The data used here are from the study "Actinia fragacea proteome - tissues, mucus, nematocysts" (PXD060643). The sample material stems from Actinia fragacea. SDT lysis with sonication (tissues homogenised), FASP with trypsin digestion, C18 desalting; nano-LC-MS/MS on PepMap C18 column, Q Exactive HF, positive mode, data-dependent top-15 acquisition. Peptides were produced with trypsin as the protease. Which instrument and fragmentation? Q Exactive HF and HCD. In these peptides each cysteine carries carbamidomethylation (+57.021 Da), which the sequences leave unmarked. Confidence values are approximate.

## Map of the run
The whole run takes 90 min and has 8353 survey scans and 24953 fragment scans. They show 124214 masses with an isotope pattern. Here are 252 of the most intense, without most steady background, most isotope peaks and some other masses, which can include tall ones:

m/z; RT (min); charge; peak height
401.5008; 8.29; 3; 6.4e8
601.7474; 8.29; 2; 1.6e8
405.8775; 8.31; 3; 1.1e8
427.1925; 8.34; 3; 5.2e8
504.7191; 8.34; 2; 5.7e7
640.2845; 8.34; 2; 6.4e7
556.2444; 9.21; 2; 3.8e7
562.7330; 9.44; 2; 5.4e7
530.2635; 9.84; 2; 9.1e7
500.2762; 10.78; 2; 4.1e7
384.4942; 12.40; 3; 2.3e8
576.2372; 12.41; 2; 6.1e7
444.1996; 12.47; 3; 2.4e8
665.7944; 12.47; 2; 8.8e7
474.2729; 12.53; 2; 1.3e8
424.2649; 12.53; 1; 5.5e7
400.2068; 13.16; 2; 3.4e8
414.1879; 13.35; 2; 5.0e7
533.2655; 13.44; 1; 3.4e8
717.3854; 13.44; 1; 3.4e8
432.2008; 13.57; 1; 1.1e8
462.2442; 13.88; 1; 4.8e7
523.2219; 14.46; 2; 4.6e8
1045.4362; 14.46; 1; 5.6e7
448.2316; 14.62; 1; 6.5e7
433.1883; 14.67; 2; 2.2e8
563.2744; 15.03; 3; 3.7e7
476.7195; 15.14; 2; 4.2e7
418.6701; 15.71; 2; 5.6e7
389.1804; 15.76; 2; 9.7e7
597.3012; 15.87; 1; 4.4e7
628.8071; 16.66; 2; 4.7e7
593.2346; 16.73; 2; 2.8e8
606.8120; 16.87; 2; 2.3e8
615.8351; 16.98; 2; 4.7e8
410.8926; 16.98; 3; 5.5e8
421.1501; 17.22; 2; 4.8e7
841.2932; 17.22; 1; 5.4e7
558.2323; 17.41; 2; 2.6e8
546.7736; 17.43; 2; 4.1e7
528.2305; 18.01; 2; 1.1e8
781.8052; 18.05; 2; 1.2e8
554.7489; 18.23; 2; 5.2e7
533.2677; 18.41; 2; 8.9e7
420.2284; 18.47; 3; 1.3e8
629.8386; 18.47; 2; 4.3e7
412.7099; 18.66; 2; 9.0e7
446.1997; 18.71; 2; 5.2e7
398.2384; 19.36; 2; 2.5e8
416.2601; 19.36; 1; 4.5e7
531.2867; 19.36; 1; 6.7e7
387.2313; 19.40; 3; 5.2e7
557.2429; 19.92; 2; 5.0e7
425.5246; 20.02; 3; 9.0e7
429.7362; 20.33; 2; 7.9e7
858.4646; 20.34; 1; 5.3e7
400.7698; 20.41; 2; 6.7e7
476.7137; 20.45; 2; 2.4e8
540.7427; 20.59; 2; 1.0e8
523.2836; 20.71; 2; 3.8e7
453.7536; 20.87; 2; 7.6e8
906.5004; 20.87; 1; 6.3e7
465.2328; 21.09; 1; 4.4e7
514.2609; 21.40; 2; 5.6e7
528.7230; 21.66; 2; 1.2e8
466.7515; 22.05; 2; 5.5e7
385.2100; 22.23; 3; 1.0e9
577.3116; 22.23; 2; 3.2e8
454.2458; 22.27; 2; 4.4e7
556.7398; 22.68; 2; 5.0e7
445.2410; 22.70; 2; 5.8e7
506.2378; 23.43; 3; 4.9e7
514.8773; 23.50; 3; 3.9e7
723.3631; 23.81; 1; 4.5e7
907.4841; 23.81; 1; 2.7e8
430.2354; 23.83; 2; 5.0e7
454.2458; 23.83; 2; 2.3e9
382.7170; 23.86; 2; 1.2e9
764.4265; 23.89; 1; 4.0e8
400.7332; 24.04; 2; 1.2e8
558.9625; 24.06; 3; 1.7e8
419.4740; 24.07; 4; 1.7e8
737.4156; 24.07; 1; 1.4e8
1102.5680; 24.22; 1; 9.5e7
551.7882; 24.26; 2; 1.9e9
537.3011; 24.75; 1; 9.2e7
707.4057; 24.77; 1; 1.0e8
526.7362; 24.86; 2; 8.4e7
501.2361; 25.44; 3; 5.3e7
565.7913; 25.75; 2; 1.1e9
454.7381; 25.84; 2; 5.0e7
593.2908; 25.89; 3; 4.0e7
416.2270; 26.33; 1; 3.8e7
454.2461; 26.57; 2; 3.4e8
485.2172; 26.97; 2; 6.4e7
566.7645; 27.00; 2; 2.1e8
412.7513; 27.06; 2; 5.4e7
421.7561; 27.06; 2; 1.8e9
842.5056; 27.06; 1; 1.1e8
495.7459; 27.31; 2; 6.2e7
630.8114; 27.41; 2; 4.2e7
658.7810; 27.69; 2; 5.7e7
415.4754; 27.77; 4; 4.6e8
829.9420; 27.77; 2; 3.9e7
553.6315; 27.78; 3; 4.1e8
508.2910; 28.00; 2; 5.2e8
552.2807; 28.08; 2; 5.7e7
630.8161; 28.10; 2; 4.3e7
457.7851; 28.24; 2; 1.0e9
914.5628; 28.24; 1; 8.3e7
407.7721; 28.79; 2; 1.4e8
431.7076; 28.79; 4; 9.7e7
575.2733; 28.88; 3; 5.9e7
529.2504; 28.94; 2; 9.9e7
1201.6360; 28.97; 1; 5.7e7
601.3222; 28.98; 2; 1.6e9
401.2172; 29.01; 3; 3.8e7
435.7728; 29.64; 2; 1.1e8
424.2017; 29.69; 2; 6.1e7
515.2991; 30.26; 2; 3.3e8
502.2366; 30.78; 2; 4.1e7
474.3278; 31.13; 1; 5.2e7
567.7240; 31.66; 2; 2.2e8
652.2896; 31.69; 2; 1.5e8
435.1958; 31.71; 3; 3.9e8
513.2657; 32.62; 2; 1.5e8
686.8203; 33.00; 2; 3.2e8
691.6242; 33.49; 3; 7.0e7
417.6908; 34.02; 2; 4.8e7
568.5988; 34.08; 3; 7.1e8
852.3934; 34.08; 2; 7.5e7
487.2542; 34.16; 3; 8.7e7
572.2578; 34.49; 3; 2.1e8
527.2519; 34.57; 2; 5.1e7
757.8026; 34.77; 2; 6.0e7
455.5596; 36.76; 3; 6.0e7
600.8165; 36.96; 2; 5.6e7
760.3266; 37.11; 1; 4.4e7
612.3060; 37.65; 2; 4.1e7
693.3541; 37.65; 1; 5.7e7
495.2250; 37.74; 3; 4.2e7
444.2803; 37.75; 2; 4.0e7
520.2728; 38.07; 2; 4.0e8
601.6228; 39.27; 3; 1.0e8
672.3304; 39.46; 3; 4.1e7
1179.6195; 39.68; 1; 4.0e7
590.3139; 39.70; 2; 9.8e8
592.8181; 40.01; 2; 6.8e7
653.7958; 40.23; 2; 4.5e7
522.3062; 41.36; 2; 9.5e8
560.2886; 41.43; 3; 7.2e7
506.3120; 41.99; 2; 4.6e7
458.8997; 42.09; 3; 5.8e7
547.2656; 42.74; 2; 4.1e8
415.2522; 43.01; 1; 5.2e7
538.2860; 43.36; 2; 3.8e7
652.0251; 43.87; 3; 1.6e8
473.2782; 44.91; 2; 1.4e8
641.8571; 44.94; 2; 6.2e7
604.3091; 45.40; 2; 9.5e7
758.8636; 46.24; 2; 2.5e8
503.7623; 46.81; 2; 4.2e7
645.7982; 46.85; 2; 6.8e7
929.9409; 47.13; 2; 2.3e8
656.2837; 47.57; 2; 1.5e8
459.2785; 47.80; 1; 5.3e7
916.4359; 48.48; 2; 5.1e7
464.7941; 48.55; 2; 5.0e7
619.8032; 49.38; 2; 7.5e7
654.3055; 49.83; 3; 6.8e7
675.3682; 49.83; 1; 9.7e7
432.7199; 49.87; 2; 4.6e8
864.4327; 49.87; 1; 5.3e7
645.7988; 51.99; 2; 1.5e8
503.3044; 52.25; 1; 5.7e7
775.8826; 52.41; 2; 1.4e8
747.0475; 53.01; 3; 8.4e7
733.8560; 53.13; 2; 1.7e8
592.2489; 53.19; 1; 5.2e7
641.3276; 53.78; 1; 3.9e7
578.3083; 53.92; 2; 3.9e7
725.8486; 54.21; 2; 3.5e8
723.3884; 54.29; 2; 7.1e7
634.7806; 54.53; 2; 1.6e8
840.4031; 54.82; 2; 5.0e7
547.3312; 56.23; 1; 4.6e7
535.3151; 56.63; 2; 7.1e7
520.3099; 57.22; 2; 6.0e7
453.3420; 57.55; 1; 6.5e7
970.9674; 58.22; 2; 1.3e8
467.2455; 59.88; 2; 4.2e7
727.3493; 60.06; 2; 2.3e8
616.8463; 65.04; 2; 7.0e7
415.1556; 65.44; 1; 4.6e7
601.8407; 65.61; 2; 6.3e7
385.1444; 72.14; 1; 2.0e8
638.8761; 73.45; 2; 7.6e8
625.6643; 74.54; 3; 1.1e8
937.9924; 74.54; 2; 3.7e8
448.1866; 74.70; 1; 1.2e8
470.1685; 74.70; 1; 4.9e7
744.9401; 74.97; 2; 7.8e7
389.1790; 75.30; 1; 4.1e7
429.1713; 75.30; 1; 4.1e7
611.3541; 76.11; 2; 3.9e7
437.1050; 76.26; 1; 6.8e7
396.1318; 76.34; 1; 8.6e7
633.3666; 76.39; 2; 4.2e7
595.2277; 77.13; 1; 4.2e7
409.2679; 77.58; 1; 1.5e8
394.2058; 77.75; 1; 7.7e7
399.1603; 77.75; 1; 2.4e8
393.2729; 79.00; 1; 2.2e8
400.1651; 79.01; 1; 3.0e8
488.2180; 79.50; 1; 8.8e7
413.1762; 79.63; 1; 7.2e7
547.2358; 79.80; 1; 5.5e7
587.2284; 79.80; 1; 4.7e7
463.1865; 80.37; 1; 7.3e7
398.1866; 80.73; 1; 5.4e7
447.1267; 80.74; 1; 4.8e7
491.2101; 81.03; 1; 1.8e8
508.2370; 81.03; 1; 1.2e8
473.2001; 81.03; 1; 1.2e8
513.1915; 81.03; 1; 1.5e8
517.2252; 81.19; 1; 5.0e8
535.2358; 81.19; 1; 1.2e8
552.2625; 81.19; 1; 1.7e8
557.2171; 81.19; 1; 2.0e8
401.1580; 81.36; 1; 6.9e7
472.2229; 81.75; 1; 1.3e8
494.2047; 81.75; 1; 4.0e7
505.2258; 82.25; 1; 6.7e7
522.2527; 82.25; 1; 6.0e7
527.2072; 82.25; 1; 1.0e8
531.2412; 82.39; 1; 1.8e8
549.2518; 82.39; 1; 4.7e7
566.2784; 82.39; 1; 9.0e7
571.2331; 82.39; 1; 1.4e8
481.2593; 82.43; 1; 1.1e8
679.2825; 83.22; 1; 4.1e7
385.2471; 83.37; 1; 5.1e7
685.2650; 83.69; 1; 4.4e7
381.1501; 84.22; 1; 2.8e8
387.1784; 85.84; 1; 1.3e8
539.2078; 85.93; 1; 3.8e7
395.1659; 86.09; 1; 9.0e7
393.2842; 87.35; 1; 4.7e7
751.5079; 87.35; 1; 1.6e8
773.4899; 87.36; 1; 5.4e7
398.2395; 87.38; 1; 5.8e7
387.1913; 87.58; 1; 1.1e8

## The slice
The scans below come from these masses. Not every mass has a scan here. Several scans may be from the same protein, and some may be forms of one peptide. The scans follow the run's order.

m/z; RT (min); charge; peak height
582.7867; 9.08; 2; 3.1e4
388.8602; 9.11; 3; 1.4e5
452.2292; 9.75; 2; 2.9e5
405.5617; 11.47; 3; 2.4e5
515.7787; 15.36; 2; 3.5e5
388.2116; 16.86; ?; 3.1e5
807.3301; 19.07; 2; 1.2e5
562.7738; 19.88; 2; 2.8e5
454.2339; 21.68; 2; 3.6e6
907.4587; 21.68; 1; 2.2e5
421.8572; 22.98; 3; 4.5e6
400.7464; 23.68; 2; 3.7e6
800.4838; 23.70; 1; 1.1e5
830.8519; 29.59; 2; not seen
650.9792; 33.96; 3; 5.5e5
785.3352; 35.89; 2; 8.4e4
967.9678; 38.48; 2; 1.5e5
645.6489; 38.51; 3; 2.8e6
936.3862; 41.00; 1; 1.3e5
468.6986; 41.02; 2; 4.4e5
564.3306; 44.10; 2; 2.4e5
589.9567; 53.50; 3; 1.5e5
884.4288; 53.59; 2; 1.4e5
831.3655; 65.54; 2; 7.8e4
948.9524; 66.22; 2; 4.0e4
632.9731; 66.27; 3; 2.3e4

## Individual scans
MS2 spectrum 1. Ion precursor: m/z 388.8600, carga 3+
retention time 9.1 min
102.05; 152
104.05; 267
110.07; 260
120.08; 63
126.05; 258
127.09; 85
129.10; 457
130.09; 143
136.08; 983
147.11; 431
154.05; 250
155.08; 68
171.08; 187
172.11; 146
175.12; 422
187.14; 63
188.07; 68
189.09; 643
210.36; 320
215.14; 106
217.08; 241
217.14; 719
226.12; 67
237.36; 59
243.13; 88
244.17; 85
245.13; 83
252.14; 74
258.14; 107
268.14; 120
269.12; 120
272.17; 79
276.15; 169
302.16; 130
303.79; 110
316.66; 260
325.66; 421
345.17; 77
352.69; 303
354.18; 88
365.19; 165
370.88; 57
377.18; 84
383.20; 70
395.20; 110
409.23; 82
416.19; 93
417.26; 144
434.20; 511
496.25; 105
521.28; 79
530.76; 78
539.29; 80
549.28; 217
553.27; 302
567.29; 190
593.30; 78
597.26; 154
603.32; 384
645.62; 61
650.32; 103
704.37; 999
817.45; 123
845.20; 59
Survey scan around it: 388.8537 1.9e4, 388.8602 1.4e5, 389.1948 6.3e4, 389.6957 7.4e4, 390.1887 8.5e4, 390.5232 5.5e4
Identified fragments:
immonium E: 102.05
immonium M: 104.05
y1: 175.12
a2: 189.09
b2: 217.08
y5(2+): 302.16
y6(2+): 352.69
y7(2+): 409.23
y3: 417.26
y5: 603.32
y6: 704.37
y7: 817.45
Candidate: SEMITGENKR, 99%
Protein: Transcriptional activator protein Pur-beta-like isoform X1 (LOC116306205, A0A6P8IY80, Actinia tenebrosa)

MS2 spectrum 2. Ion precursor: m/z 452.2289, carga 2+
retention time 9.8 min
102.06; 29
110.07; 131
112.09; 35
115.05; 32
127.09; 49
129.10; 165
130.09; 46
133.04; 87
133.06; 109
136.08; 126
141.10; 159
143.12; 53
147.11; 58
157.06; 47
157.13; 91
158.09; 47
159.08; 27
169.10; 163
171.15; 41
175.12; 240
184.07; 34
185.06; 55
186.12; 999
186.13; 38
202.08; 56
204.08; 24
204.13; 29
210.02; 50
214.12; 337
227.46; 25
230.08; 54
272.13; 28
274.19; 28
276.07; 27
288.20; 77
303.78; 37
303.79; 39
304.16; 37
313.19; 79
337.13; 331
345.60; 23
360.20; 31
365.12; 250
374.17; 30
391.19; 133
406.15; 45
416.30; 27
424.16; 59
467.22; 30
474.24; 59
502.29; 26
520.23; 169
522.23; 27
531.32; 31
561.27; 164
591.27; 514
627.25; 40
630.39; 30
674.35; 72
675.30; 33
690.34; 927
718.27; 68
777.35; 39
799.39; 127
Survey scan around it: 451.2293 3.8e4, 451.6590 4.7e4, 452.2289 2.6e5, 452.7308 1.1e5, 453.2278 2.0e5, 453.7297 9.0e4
Identified fragments:
immonium E: 102.06
immonium R-17: 112.09
y1-17: 158.09
y1: 175.12
a2: 186.12
b2: 214.12
y2: 304.16
b3: 313.19
y3-17: 374.17
y3: 391.19
y4: 520.23
y5: 591.27
y6: 690.34
Candidate: NVVAESER, 99%
Protein: MAGUK p55 subfamily member 6-like isoform X1 (LOC116295784, A0A6P8HW41, Actinia tenebrosa)

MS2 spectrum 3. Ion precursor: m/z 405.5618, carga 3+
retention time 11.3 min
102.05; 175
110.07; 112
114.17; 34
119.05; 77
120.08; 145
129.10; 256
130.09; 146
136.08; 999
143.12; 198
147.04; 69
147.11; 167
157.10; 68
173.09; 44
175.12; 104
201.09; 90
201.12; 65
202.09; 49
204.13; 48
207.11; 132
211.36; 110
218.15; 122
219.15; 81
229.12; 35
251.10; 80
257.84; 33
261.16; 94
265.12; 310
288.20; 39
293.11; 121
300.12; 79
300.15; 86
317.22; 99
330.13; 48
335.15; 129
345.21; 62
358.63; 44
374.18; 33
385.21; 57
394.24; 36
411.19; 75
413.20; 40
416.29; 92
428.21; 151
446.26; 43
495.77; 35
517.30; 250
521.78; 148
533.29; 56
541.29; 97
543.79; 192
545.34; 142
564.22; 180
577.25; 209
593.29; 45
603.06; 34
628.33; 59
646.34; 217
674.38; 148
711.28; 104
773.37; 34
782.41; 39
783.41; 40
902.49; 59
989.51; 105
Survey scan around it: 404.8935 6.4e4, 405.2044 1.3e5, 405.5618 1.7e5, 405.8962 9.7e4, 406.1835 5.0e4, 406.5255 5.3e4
Identified fragments:
immonium E: 102.05
y1-18: 129.10
y1-17: 130.09
y1: 147.11
b3(2+): 157.10
internal PSD: 300.12
y6(2+): 394.24
b4-17: 411.19
internal PSDI: 413.20
y3: 416.29
b4: 428.21
b5: 541.29
y9(2+): 543.79
y4: 545.34
y5: 674.38
y7: 902.49
y8: 989.51
Candidate: KPSDIEEIRK, 99%
Protein: Pyruvate kinase (LOC116300021, A0A6P8I9C5, Actinia tenebrosa)

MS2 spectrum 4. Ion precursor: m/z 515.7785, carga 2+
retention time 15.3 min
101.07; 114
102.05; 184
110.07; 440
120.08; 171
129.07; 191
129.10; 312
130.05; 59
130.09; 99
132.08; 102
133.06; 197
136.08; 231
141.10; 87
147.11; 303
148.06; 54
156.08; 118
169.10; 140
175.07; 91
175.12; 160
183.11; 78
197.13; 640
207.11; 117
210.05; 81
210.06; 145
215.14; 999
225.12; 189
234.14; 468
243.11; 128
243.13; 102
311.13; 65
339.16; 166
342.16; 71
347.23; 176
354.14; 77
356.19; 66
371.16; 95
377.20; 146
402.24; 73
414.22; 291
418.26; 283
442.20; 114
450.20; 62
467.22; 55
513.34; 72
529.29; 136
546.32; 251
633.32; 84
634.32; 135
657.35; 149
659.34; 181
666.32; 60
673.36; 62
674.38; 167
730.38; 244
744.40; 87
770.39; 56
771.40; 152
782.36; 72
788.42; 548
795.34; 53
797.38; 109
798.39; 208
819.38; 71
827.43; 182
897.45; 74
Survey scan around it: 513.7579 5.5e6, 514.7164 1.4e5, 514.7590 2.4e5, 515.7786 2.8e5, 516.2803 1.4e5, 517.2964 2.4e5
Identified fragments:
immonium Q: 101.07
a1: 102.05
y1-18: 129.10
y1-17: 130.09
y1: 147.11
a2: 215.14
b2-18: 225.12
y2: 234.14
internal NQ: 243.11
b2: 243.13
b3-18: 339.16
y3: 347.23
internal INQ: 356.19
internal NQQ: 371.16
y4: 418.26
internal NQQA: 442.20
b4-18: 467.22
y5-17: 529.29
y5: 546.32
y6-17: 657.35
b6-18: 666.32
y6: 674.38
y7-17: 771.40
y7: 788.42
Candidate: EINQQALSK, 99%
Protein: MAGUK p55 subfamily member 6-like isoform X1 (LOC116295784, A0A6P8HW41, Actinia tenebrosa)

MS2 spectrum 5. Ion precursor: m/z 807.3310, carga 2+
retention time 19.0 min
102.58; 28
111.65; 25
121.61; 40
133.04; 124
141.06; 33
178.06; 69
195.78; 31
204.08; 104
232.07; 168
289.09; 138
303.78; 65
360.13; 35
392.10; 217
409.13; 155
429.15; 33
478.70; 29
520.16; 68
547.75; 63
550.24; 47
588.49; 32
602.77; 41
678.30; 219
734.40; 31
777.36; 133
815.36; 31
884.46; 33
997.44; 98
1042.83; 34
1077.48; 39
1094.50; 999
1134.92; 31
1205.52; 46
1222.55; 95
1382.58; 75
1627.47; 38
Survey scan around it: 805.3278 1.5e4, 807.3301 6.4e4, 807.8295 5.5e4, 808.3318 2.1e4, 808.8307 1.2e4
Identified fragments:
a1: 133.04
a2: 204.08
b2: 232.07
internal CQ: 289.09
internal ACQ: 360.13
b3: 392.10
b4: 520.16
y10(2+): 547.75
y4: 550.24
y11-18(2+): 602.77
y6: 678.30
y7: 777.36
y9: 997.44
y10-17: 1077.48
y10: 1094.50
y11-17: 1205.52
y11: 1222.55
y12: 1382.58
Candidate: CACQPGYVGATCNR, 99%
Protein: Fibropellin-1-like (LOC116291536, A0A6P8HDS9, Actinia tenebrosa)

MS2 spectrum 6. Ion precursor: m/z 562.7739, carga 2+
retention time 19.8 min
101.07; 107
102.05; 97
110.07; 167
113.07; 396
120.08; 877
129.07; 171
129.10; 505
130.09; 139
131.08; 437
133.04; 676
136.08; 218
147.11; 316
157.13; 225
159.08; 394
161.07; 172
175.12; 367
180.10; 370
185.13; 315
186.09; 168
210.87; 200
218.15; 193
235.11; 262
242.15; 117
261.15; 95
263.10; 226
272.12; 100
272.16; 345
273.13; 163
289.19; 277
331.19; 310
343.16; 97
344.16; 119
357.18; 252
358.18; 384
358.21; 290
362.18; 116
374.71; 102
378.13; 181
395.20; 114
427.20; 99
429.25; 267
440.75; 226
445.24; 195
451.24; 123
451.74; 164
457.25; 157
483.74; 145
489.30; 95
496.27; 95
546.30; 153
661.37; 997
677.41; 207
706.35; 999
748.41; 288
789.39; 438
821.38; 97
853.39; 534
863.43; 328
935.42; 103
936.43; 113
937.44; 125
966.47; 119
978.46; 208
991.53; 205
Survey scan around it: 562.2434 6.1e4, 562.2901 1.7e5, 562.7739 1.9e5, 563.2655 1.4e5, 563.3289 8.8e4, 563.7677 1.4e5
Identified fragments:
y1-18: 129.10
y1-17: 130.09
a2: 131.08
immonium C(cam): 133.04
y1: 147.11
b2: 159.08
y2: 218.15
b3: 272.16
y3: 289.19
y8-64(2+): 395.20
y8(2+): 427.20
y9-64(2+): 451.74
y9(2+): 483.74
y5: 489.30
y7: 706.35
y8-64: 789.39
y8: 853.39
y9: 966.47
Candidate: SALM[Oxidation]GCSIAAK, 99%
Protein: Calpain-B-like isoform X1 (LOC116292719, A0A6P8HTG6, Actinia tenebrosa)
Likely interfering peptide: FDDSPGGFKR (2+), giving y1 175.12, b2 263.10, b3 378.13, y6 661.37, y7 748.41, y8 863.43, y9 978.46

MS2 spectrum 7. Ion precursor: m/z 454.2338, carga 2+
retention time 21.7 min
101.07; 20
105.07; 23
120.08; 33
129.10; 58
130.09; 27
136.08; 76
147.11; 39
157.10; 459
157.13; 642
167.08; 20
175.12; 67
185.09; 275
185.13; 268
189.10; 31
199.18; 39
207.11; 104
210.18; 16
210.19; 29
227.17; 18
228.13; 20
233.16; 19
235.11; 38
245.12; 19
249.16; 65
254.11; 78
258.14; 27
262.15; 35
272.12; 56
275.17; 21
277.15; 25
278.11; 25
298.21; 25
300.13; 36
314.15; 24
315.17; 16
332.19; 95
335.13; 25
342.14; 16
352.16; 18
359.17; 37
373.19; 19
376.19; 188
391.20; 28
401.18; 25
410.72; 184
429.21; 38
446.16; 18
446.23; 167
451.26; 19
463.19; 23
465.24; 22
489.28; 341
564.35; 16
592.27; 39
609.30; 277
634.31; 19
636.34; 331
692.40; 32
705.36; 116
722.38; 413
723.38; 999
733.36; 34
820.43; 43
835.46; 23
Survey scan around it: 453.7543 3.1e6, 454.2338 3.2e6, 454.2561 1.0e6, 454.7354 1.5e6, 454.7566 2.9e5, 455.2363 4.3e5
Identified fragments:
immonium F: 120.08
a2: 157.10
b2-18: 167.08
y1: 175.12
b2: 185.09
internal SF-28: 207.11
internal IN: 228.13
internal SF: 235.11
y2-17: 245.12
b3-18: 254.11
y2: 262.15
b3: 272.12
internal INS: 315.17
y3-17: 359.17
y3: 376.19
b4-18: 401.18
y7(2+): 410.72
y4: 489.28
y5: 636.34
y6-18: 705.36
y6: 723.38
y7: 820.43
Candidate: SPSFINSR, 99%
Protein: Calpain-B-like isoform X1 (LOC116292719, A0A6P8HTG6, Actinia tenebrosa)

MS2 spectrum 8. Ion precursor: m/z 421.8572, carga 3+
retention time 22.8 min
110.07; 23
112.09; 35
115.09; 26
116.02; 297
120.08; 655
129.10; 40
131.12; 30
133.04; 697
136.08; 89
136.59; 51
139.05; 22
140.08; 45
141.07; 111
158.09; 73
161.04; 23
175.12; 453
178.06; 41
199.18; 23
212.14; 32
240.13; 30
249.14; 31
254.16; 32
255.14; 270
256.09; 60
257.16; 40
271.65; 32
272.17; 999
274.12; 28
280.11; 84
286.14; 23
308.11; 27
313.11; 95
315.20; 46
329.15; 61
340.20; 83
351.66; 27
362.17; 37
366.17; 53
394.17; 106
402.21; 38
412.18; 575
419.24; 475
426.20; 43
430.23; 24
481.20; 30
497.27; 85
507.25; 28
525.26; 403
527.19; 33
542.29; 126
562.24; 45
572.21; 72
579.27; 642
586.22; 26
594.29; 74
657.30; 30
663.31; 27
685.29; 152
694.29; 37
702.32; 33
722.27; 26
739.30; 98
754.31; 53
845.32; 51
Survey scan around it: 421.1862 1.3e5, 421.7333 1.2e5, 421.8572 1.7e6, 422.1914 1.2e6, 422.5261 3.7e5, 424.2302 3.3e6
Identified fragments: none
Candidate: no confident match

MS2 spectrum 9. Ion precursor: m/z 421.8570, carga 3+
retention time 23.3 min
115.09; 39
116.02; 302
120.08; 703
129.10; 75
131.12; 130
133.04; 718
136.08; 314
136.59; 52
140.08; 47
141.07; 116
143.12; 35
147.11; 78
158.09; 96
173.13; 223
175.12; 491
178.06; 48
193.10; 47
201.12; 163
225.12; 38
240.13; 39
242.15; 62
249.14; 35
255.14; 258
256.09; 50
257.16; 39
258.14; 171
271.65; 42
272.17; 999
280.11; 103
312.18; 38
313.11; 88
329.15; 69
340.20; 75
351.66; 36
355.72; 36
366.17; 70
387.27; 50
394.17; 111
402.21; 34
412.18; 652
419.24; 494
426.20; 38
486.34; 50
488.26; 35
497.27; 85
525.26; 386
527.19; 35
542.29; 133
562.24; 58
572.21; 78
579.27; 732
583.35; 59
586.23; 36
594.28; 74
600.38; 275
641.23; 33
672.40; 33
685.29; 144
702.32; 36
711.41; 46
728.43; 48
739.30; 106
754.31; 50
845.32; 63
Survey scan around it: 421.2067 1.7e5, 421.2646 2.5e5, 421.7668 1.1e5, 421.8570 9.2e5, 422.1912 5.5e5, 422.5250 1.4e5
Identified fragments: none
Candidate: no peptide assigned

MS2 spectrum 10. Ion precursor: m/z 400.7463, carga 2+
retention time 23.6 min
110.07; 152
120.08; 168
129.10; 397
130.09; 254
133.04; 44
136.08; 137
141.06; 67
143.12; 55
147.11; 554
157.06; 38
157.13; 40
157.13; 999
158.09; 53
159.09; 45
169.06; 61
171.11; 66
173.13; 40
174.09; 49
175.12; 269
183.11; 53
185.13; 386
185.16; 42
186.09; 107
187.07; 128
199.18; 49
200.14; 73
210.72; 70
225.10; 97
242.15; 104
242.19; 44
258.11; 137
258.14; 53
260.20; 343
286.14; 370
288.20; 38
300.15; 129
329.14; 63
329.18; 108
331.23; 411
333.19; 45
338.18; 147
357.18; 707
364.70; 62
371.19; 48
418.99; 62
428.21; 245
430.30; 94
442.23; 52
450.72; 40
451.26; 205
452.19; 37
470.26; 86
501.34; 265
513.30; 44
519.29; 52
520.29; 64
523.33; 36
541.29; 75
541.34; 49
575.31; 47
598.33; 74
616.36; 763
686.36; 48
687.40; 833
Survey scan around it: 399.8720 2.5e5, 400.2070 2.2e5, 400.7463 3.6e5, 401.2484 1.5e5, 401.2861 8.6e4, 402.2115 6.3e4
Identified fragments:
y1-18: 129.10
y1-17: 130.09
internal AV-28: 143.12
y1: 147.11
a2: 157.13
internal AV: 171.11
b2: 185.13
internal AD: 187.07
internal AVA: 242.15
y2-18: 242.19
internal ADA: 258.11
y2: 260.20
internal DAV: 286.14
b3: 300.15
y3: 331.23
internal ADAV: 357.18
b4: 371.19
y4: 430.30
b5: 470.26
y5: 501.34
a6: 513.30
b6: 541.29
y6: 616.36
y7: 687.40
Candidate: LADAVAIK, 99%
Protein: Cytosolic non-specific dipeptidase-like isoform X1 (LOC116307316, A0A6P8J1E9, Actinia tenebrosa)

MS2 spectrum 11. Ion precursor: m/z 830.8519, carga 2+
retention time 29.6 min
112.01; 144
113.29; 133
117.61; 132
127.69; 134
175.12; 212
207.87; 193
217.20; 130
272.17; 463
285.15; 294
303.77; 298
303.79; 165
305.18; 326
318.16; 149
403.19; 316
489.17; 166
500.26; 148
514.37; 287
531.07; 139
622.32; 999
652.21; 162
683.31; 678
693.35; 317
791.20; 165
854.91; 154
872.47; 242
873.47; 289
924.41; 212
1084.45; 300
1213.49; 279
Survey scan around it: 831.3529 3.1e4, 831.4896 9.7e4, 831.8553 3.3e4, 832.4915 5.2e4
Identified fragments:
b3: 285.15
y3: 305.18
y6: 622.32
y7: 693.35
y9: 924.41
y10: 1084.45
y11: 1213.49
Candidate: INGYECACAPGYTGK, 99%
Protein: Fibropellin-1-like (LOC116291536, A0A6P8HDS9, Actinia tenebrosa)

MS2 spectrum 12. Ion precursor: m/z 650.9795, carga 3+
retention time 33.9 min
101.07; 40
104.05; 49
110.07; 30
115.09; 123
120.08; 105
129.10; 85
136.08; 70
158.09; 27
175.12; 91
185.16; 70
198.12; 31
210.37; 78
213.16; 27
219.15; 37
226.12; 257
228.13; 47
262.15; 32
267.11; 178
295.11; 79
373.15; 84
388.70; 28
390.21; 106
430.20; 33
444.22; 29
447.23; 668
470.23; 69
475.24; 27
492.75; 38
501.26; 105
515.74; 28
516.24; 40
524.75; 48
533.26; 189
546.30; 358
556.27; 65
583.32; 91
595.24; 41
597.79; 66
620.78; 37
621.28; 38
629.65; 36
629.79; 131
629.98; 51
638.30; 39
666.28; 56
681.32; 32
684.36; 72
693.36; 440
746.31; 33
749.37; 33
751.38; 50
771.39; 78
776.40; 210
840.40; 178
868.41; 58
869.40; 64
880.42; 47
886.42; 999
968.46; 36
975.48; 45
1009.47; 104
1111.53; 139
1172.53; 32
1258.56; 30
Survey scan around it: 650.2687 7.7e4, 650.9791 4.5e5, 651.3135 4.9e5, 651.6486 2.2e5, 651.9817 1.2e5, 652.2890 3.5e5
Identified fragments: none
Candidate: no reliable match

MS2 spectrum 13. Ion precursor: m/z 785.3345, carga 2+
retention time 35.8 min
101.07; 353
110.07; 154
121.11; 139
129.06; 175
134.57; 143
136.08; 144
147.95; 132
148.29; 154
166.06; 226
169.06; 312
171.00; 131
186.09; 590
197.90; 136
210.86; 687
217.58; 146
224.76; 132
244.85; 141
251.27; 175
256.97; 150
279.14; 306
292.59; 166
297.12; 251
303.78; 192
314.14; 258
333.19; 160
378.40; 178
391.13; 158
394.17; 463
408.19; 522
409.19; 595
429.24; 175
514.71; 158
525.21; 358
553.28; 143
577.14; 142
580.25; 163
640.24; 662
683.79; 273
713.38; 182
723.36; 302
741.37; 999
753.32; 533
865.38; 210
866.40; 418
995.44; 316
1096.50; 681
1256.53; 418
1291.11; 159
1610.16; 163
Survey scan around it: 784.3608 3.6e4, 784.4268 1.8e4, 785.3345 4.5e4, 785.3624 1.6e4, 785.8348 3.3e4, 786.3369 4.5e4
Identified fragments:
immonium Q: 101.07
b2-17: 169.06
b2: 186.09
b3-17: 297.12
b3: 314.14
internal CTE: 391.13
y3: 394.17
y4: 525.21
y5: 640.24
y11-18(2+): 683.79
y6: 753.32
y7: 866.40
y8: 995.44
y9: 1096.50
y10: 1256.53
Candidate: GQQCTELIDMCSK, 99%
Protein: Fibropellin-1-like (LOC116291536, A0A6P8HDS9, Actinia tenebrosa)

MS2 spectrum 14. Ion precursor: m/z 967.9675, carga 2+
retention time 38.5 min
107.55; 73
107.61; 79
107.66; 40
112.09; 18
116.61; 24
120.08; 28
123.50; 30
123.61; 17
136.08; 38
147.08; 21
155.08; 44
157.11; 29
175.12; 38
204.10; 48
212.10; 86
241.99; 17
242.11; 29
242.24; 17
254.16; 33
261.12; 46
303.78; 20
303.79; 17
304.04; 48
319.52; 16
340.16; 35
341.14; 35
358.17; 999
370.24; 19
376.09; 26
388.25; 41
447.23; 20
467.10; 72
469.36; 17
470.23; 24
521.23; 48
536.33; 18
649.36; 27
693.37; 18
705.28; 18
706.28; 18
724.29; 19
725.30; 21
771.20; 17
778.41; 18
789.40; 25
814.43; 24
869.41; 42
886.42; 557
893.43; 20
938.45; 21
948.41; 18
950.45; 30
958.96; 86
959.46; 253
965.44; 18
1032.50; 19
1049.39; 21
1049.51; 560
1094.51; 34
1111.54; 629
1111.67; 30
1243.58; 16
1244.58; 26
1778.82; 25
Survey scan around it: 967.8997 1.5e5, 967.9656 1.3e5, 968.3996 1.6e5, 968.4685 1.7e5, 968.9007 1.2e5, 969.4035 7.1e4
Identified fragments: none
Candidate: unassigned

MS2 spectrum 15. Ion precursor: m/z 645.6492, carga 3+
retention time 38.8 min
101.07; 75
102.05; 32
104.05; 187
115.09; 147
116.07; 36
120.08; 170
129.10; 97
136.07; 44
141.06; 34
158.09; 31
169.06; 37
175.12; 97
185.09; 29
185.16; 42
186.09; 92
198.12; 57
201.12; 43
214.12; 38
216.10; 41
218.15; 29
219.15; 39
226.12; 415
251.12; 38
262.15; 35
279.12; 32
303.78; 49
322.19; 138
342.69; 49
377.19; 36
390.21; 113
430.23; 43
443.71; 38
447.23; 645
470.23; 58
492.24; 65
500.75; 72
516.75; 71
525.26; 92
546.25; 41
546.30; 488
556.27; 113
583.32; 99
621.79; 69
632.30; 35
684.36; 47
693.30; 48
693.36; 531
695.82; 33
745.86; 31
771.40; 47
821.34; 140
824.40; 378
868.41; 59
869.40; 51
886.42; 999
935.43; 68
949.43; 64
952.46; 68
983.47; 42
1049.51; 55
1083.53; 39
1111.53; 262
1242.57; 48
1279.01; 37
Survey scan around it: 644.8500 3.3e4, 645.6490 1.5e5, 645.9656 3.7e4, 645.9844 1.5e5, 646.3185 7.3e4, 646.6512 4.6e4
Identified fragments: none
Candidate: no confident match

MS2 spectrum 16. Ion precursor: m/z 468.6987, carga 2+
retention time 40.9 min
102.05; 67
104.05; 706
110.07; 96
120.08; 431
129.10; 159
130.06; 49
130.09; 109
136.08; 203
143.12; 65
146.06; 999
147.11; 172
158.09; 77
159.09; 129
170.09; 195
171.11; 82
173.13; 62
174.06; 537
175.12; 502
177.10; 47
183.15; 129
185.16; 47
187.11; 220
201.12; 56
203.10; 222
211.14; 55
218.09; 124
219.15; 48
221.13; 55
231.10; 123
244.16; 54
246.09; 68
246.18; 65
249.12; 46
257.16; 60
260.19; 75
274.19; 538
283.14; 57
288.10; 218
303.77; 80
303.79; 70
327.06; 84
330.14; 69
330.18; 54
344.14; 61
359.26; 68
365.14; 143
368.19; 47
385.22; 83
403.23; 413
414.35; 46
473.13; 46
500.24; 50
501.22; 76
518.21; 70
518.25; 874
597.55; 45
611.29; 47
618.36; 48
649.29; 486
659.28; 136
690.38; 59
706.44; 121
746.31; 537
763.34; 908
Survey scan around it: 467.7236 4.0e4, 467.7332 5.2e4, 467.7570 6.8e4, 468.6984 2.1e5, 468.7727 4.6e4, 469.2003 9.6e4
Identified fragments:
immonium E: 102.05
immonium M: 104.05
a1: 146.06
y1-17: 158.09
b1: 174.06
y1: 175.12
internal NM-28: 218.09
internal NM: 246.09
y2-17: 257.16
y2: 274.19
b2: 288.10
internal DEV: 344.14
y3-18: 385.22
y3: 403.23
y4-18: 500.24
y4-17: 501.22
y4: 518.25
y5: 649.29
y6-17: 746.31
y6: 763.34
Candidate: [Acetyl]-MNMDEVR, 99%
Protein: Calpain-B-like isoform X1 (LOC116292719, A0A6P8HTG6, Actinia tenebrosa)

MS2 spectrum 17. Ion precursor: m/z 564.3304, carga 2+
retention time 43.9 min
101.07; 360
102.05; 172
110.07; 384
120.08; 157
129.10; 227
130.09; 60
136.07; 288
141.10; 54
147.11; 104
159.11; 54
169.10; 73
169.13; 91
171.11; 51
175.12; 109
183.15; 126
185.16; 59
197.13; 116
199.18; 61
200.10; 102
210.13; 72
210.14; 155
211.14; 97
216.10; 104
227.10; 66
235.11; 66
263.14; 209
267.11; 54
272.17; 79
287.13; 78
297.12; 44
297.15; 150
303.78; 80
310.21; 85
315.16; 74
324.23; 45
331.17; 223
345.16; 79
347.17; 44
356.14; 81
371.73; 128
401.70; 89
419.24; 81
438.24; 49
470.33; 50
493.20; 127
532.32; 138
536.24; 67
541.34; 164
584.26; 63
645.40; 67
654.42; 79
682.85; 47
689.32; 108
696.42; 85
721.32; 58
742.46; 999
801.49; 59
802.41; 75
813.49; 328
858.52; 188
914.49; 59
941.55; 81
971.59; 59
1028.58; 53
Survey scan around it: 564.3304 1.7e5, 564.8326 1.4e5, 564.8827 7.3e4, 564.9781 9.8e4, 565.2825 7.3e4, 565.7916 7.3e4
Identified fragments:
immonium Q: 101.07
immonium F: 120.08
a2: 159.11
b2-18: 169.10
y1: 175.12
y2: 272.17
internal SQA: 287.13
b3-18: 297.15
b3: 315.16
internal PII: 324.23
y6(2+): 371.73
y3: 419.24
y4: 532.32
y5: 645.40
y6: 742.46
y7: 813.49
y8: 941.55
y9: 1028.58
Candidate: VSQAPIIFPR, 99%
Protein: Transcriptional activator protein Pur-beta-like isoform X1 (LOC116306205, A0A6P8IY80, Actinia tenebrosa)

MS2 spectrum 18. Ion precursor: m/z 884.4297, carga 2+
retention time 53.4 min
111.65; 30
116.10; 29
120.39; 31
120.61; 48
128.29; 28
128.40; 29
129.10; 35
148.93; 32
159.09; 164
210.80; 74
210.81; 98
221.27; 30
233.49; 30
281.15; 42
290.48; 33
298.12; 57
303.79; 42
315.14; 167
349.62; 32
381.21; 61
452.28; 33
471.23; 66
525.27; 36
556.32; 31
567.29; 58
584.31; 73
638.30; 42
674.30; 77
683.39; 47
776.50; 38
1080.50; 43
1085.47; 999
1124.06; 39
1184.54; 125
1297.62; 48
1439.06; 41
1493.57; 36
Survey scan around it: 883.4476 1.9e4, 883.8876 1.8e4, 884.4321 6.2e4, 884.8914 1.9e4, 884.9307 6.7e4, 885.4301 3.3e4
Identified fragments:
a2: 129.10
immonium W: 159.09
internal WQ: 315.14
b4: 471.23
a5: 556.32
b5-17: 567.29
b5: 584.31
y5: 674.30
b6: 683.39
y9: 1085.47
y10: 1184.54
y11: 1297.62
Candidate: GVWQLVPEANPNCQR, 90%
Protein: Uncharacterized protein LOC116297103 (LOC116297103, A0A6P8I080, Actinia tenebrosa)

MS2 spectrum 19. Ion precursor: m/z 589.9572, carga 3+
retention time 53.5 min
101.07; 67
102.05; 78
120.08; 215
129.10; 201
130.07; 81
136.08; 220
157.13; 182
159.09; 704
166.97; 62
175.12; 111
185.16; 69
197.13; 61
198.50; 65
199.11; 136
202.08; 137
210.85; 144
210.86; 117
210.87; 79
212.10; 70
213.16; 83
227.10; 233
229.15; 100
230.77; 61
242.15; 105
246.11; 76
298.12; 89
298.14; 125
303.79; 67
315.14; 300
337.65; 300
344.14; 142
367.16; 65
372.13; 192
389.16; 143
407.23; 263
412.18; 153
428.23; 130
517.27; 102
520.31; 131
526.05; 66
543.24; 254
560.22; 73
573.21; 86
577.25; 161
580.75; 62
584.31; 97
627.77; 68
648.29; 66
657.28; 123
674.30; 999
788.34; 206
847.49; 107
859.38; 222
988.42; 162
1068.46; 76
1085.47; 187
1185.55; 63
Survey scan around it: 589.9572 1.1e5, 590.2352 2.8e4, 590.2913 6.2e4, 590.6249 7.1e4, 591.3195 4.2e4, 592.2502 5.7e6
The same neutral mass as scan 18, in a different charge state and at about the same time. The peaks in common include scan 18's b5, y5 and y9.
Identified fragments:
immonium Q: 101.07
immonium E: 102.05
a2: 129.10
immonium W: 159.09
y1: 175.12
internal LV-28: 185.16
internal VP: 197.13
internal PE-28: 199.11
internal NP: 212.10
internal LV: 213.16
internal PE: 227.10
internal QL: 242.15
internal PEA: 298.14
internal WQ: 315.14
y5(2+): 337.65
internal PNC: 372.13
internal PEAN: 412.18
internal WQL: 428.23
y9(2+): 543.24
y4-17: 560.22
y4: 577.25
b5: 584.31
y5-17: 657.28
y5: 674.30
y6: 788.34
y7: 859.38
y8: 988.42
y9-17: 1068.46
y9: 1085.47
Candidate: GVWQLVPEANPNCQR, 99%
Protein: Uncharacterized protein LOC116297103 (LOC116297103, A0A6P8I080, Actinia tenebrosa)

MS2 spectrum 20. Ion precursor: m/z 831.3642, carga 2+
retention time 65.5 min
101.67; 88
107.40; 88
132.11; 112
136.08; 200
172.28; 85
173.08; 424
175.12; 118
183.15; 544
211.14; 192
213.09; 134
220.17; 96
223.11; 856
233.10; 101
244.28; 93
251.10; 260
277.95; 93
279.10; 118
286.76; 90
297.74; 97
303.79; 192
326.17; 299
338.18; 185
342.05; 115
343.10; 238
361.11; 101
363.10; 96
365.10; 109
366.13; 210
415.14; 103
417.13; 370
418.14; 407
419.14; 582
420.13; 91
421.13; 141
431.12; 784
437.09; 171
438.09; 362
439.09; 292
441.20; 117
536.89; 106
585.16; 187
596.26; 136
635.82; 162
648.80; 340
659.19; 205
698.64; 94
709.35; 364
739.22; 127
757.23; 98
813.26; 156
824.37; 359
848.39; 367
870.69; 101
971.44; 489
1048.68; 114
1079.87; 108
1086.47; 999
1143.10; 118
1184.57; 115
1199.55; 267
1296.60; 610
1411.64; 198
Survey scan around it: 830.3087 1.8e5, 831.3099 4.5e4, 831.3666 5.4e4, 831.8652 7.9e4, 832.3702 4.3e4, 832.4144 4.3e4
Identified fragments:
immonium Y: 136.08
y1: 175.12
a2: 223.11
b2: 251.10
internal DPI: 326.17
y2: 338.18
b3: 366.13
internal DPID: 441.20
y4: 596.26
y10(2+): 648.80
y5: 709.35
y6: 824.37
y7: 971.44
y8: 1086.47
y9: 1199.55
y10: 1296.60
y11: 1411.64
Candidate: SYDPIDFDLEEYR, 99%
Protein: Cytosolic non-specific dipeptidase-like isoform X1 (LOC116307316, A0A6P8J1E9, Actinia tenebrosa)

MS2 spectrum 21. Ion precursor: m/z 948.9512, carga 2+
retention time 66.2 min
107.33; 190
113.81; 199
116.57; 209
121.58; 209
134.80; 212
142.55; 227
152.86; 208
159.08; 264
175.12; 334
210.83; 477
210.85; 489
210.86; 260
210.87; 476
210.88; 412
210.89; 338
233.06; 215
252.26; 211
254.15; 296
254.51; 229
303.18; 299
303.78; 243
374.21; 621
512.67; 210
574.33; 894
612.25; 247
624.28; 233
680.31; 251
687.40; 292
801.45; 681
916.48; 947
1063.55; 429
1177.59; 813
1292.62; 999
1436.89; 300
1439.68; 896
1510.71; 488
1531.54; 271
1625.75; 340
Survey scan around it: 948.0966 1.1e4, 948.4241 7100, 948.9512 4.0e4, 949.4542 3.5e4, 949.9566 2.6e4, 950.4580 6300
Identified fragments:
b2: 159.08
y1: 175.12
b3-18: 254.15
y2: 303.18
y3: 374.21
y5: 574.33
y6: 687.40
y7: 801.45
y8: 916.48
y9: 1063.55
y10: 1177.59
y11: 1292.62
y12: 1439.68
y13: 1510.71
y14: 1625.75
Candidate: ASIDAFDNFDNISLAQR, 99%
Protein: Clathrin heavy chain (LOC116303332, A0A6P8IR16, Actinia tenebrosa)

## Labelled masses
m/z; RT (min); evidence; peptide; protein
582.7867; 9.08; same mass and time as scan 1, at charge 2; SEMITGENKR; Transcriptional activator protein Pur-beta-like isoform X1 (A0A6P8IY80)
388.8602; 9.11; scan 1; SEMITGENKR; Transcriptional activator protein Pur-beta-like isoform X1 (A0A6P8IY80)
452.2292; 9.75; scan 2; NVVAESER; MAGUK p55 subfamily member 6-like isoform X1 (A0A6P8HW41)
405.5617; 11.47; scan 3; KPSDIEEIRK; Pyruvate kinase (A0A6P8I9C5)
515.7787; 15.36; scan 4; EINQQALSK; MAGUK p55 subfamily member 6-like isoform X1 (A0A6P8HW41)
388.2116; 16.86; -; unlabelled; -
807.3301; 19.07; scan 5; CACQPGYVGATCNR; Fibropellin-1-like (A0A6P8HDS9)
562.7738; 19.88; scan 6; SALM[Oxidation]GCSIAAK; Calpain-B-like isoform X1 (A0A6P8HTG6)
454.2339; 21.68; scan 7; SPSFINSR; Calpain-B-like isoform X1 (A0A6P8HTG6)
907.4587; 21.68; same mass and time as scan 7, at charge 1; SPSFINSR; Calpain-B-like isoform X1 (A0A6P8HTG6)
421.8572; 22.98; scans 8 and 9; unlabelled; -
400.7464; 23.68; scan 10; LADAVAIK; Cytosolic non-specific dipeptidase-like isoform X1 (A0A6P8J1E9)
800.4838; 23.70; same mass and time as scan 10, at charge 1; LADAVAIK; Cytosolic non-specific dipeptidase-like isoform X1 (A0A6P8J1E9)
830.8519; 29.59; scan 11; INGYECACAPGYTGK; Fibropellin-1-like (A0A6P8HDS9)
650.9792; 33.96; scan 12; unlabelled; -
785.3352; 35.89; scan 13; GQQCTELIDMCSK; Fibropellin-1-like (A0A6P8HDS9)
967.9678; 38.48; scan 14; unlabelled; -
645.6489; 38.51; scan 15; unlabelled; -
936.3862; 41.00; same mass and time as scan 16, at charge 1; [Acetyl]-MNMDEVR; Calpain-B-like isoform X1 (A0A6P8HTG6)
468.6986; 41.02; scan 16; [Acetyl]-MNMDEVR; Calpain-B-like isoform X1 (A0A6P8HTG6)
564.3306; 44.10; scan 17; VSQAPIIFPR; Transcriptional activator protein Pur-beta-like isoform X1 (A0A6P8IY80)
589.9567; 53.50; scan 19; GVWQLVPEANPNCQR; Uncharacterized protein LOC116297103 (A0A6P8I080)
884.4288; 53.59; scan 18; GVWQLVPEANPNCQR; Uncharacterized protein LOC116297103 (A0A6P8I080)
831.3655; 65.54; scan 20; SYDPIDFDLEEYR; Cytosolic non-specific dipeptidase-like isoform X1 (A0A6P8J1E9)
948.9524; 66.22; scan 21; ASIDAFDNFDNISLAQR; Clathrin heavy chain (A0A6P8IR16)
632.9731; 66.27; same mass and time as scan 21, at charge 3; ASIDAFDNFDNISLAQR; Clathrin heavy chain (A0A6P8IR16)

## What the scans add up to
- Scans 1 and 17: 2 peptides of Transcriptional activator protein Pur-beta-like isoform X1 (LOC116306205, A0A6P8IY80, Actinia tenebrosa). These scans cover residues 108-117 and 133-142 of its 255 residues.
- Scans 2 and 4: 2 peptides of MAGUK p55 subfamily member 6-like isoform X1 (LOC116295784, A0A6P8HW41, Actinia tenebrosa). These scans cover residues 475-483 and 497-504 of its 549 residues.
- Scans 5, 11 and 13: 3 peptides of Fibropellin-1-like (LOC116291536, A0A6P8HDS9, Actinia tenebrosa). These scans cover residues 57-71, 487-499 and 517-530 of its 644 residues.
- Scans 6, 7 and 16: 3 peptides of Calpain-B-like isoform X1 (LOC116292719, A0A6P8HTG6, Actinia tenebrosa). These scans cover residues 1-7, 204-214 and 430-437 of its 671 residues.
- Scans 10 and 20: 2 peptides of Cytosolic non-specific dipeptidase-like isoform X1 (LOC116307316, A0A6P8J1E9, Actinia tenebrosa). These scans cover residues 24-31 and 278-290 of its 475 residues.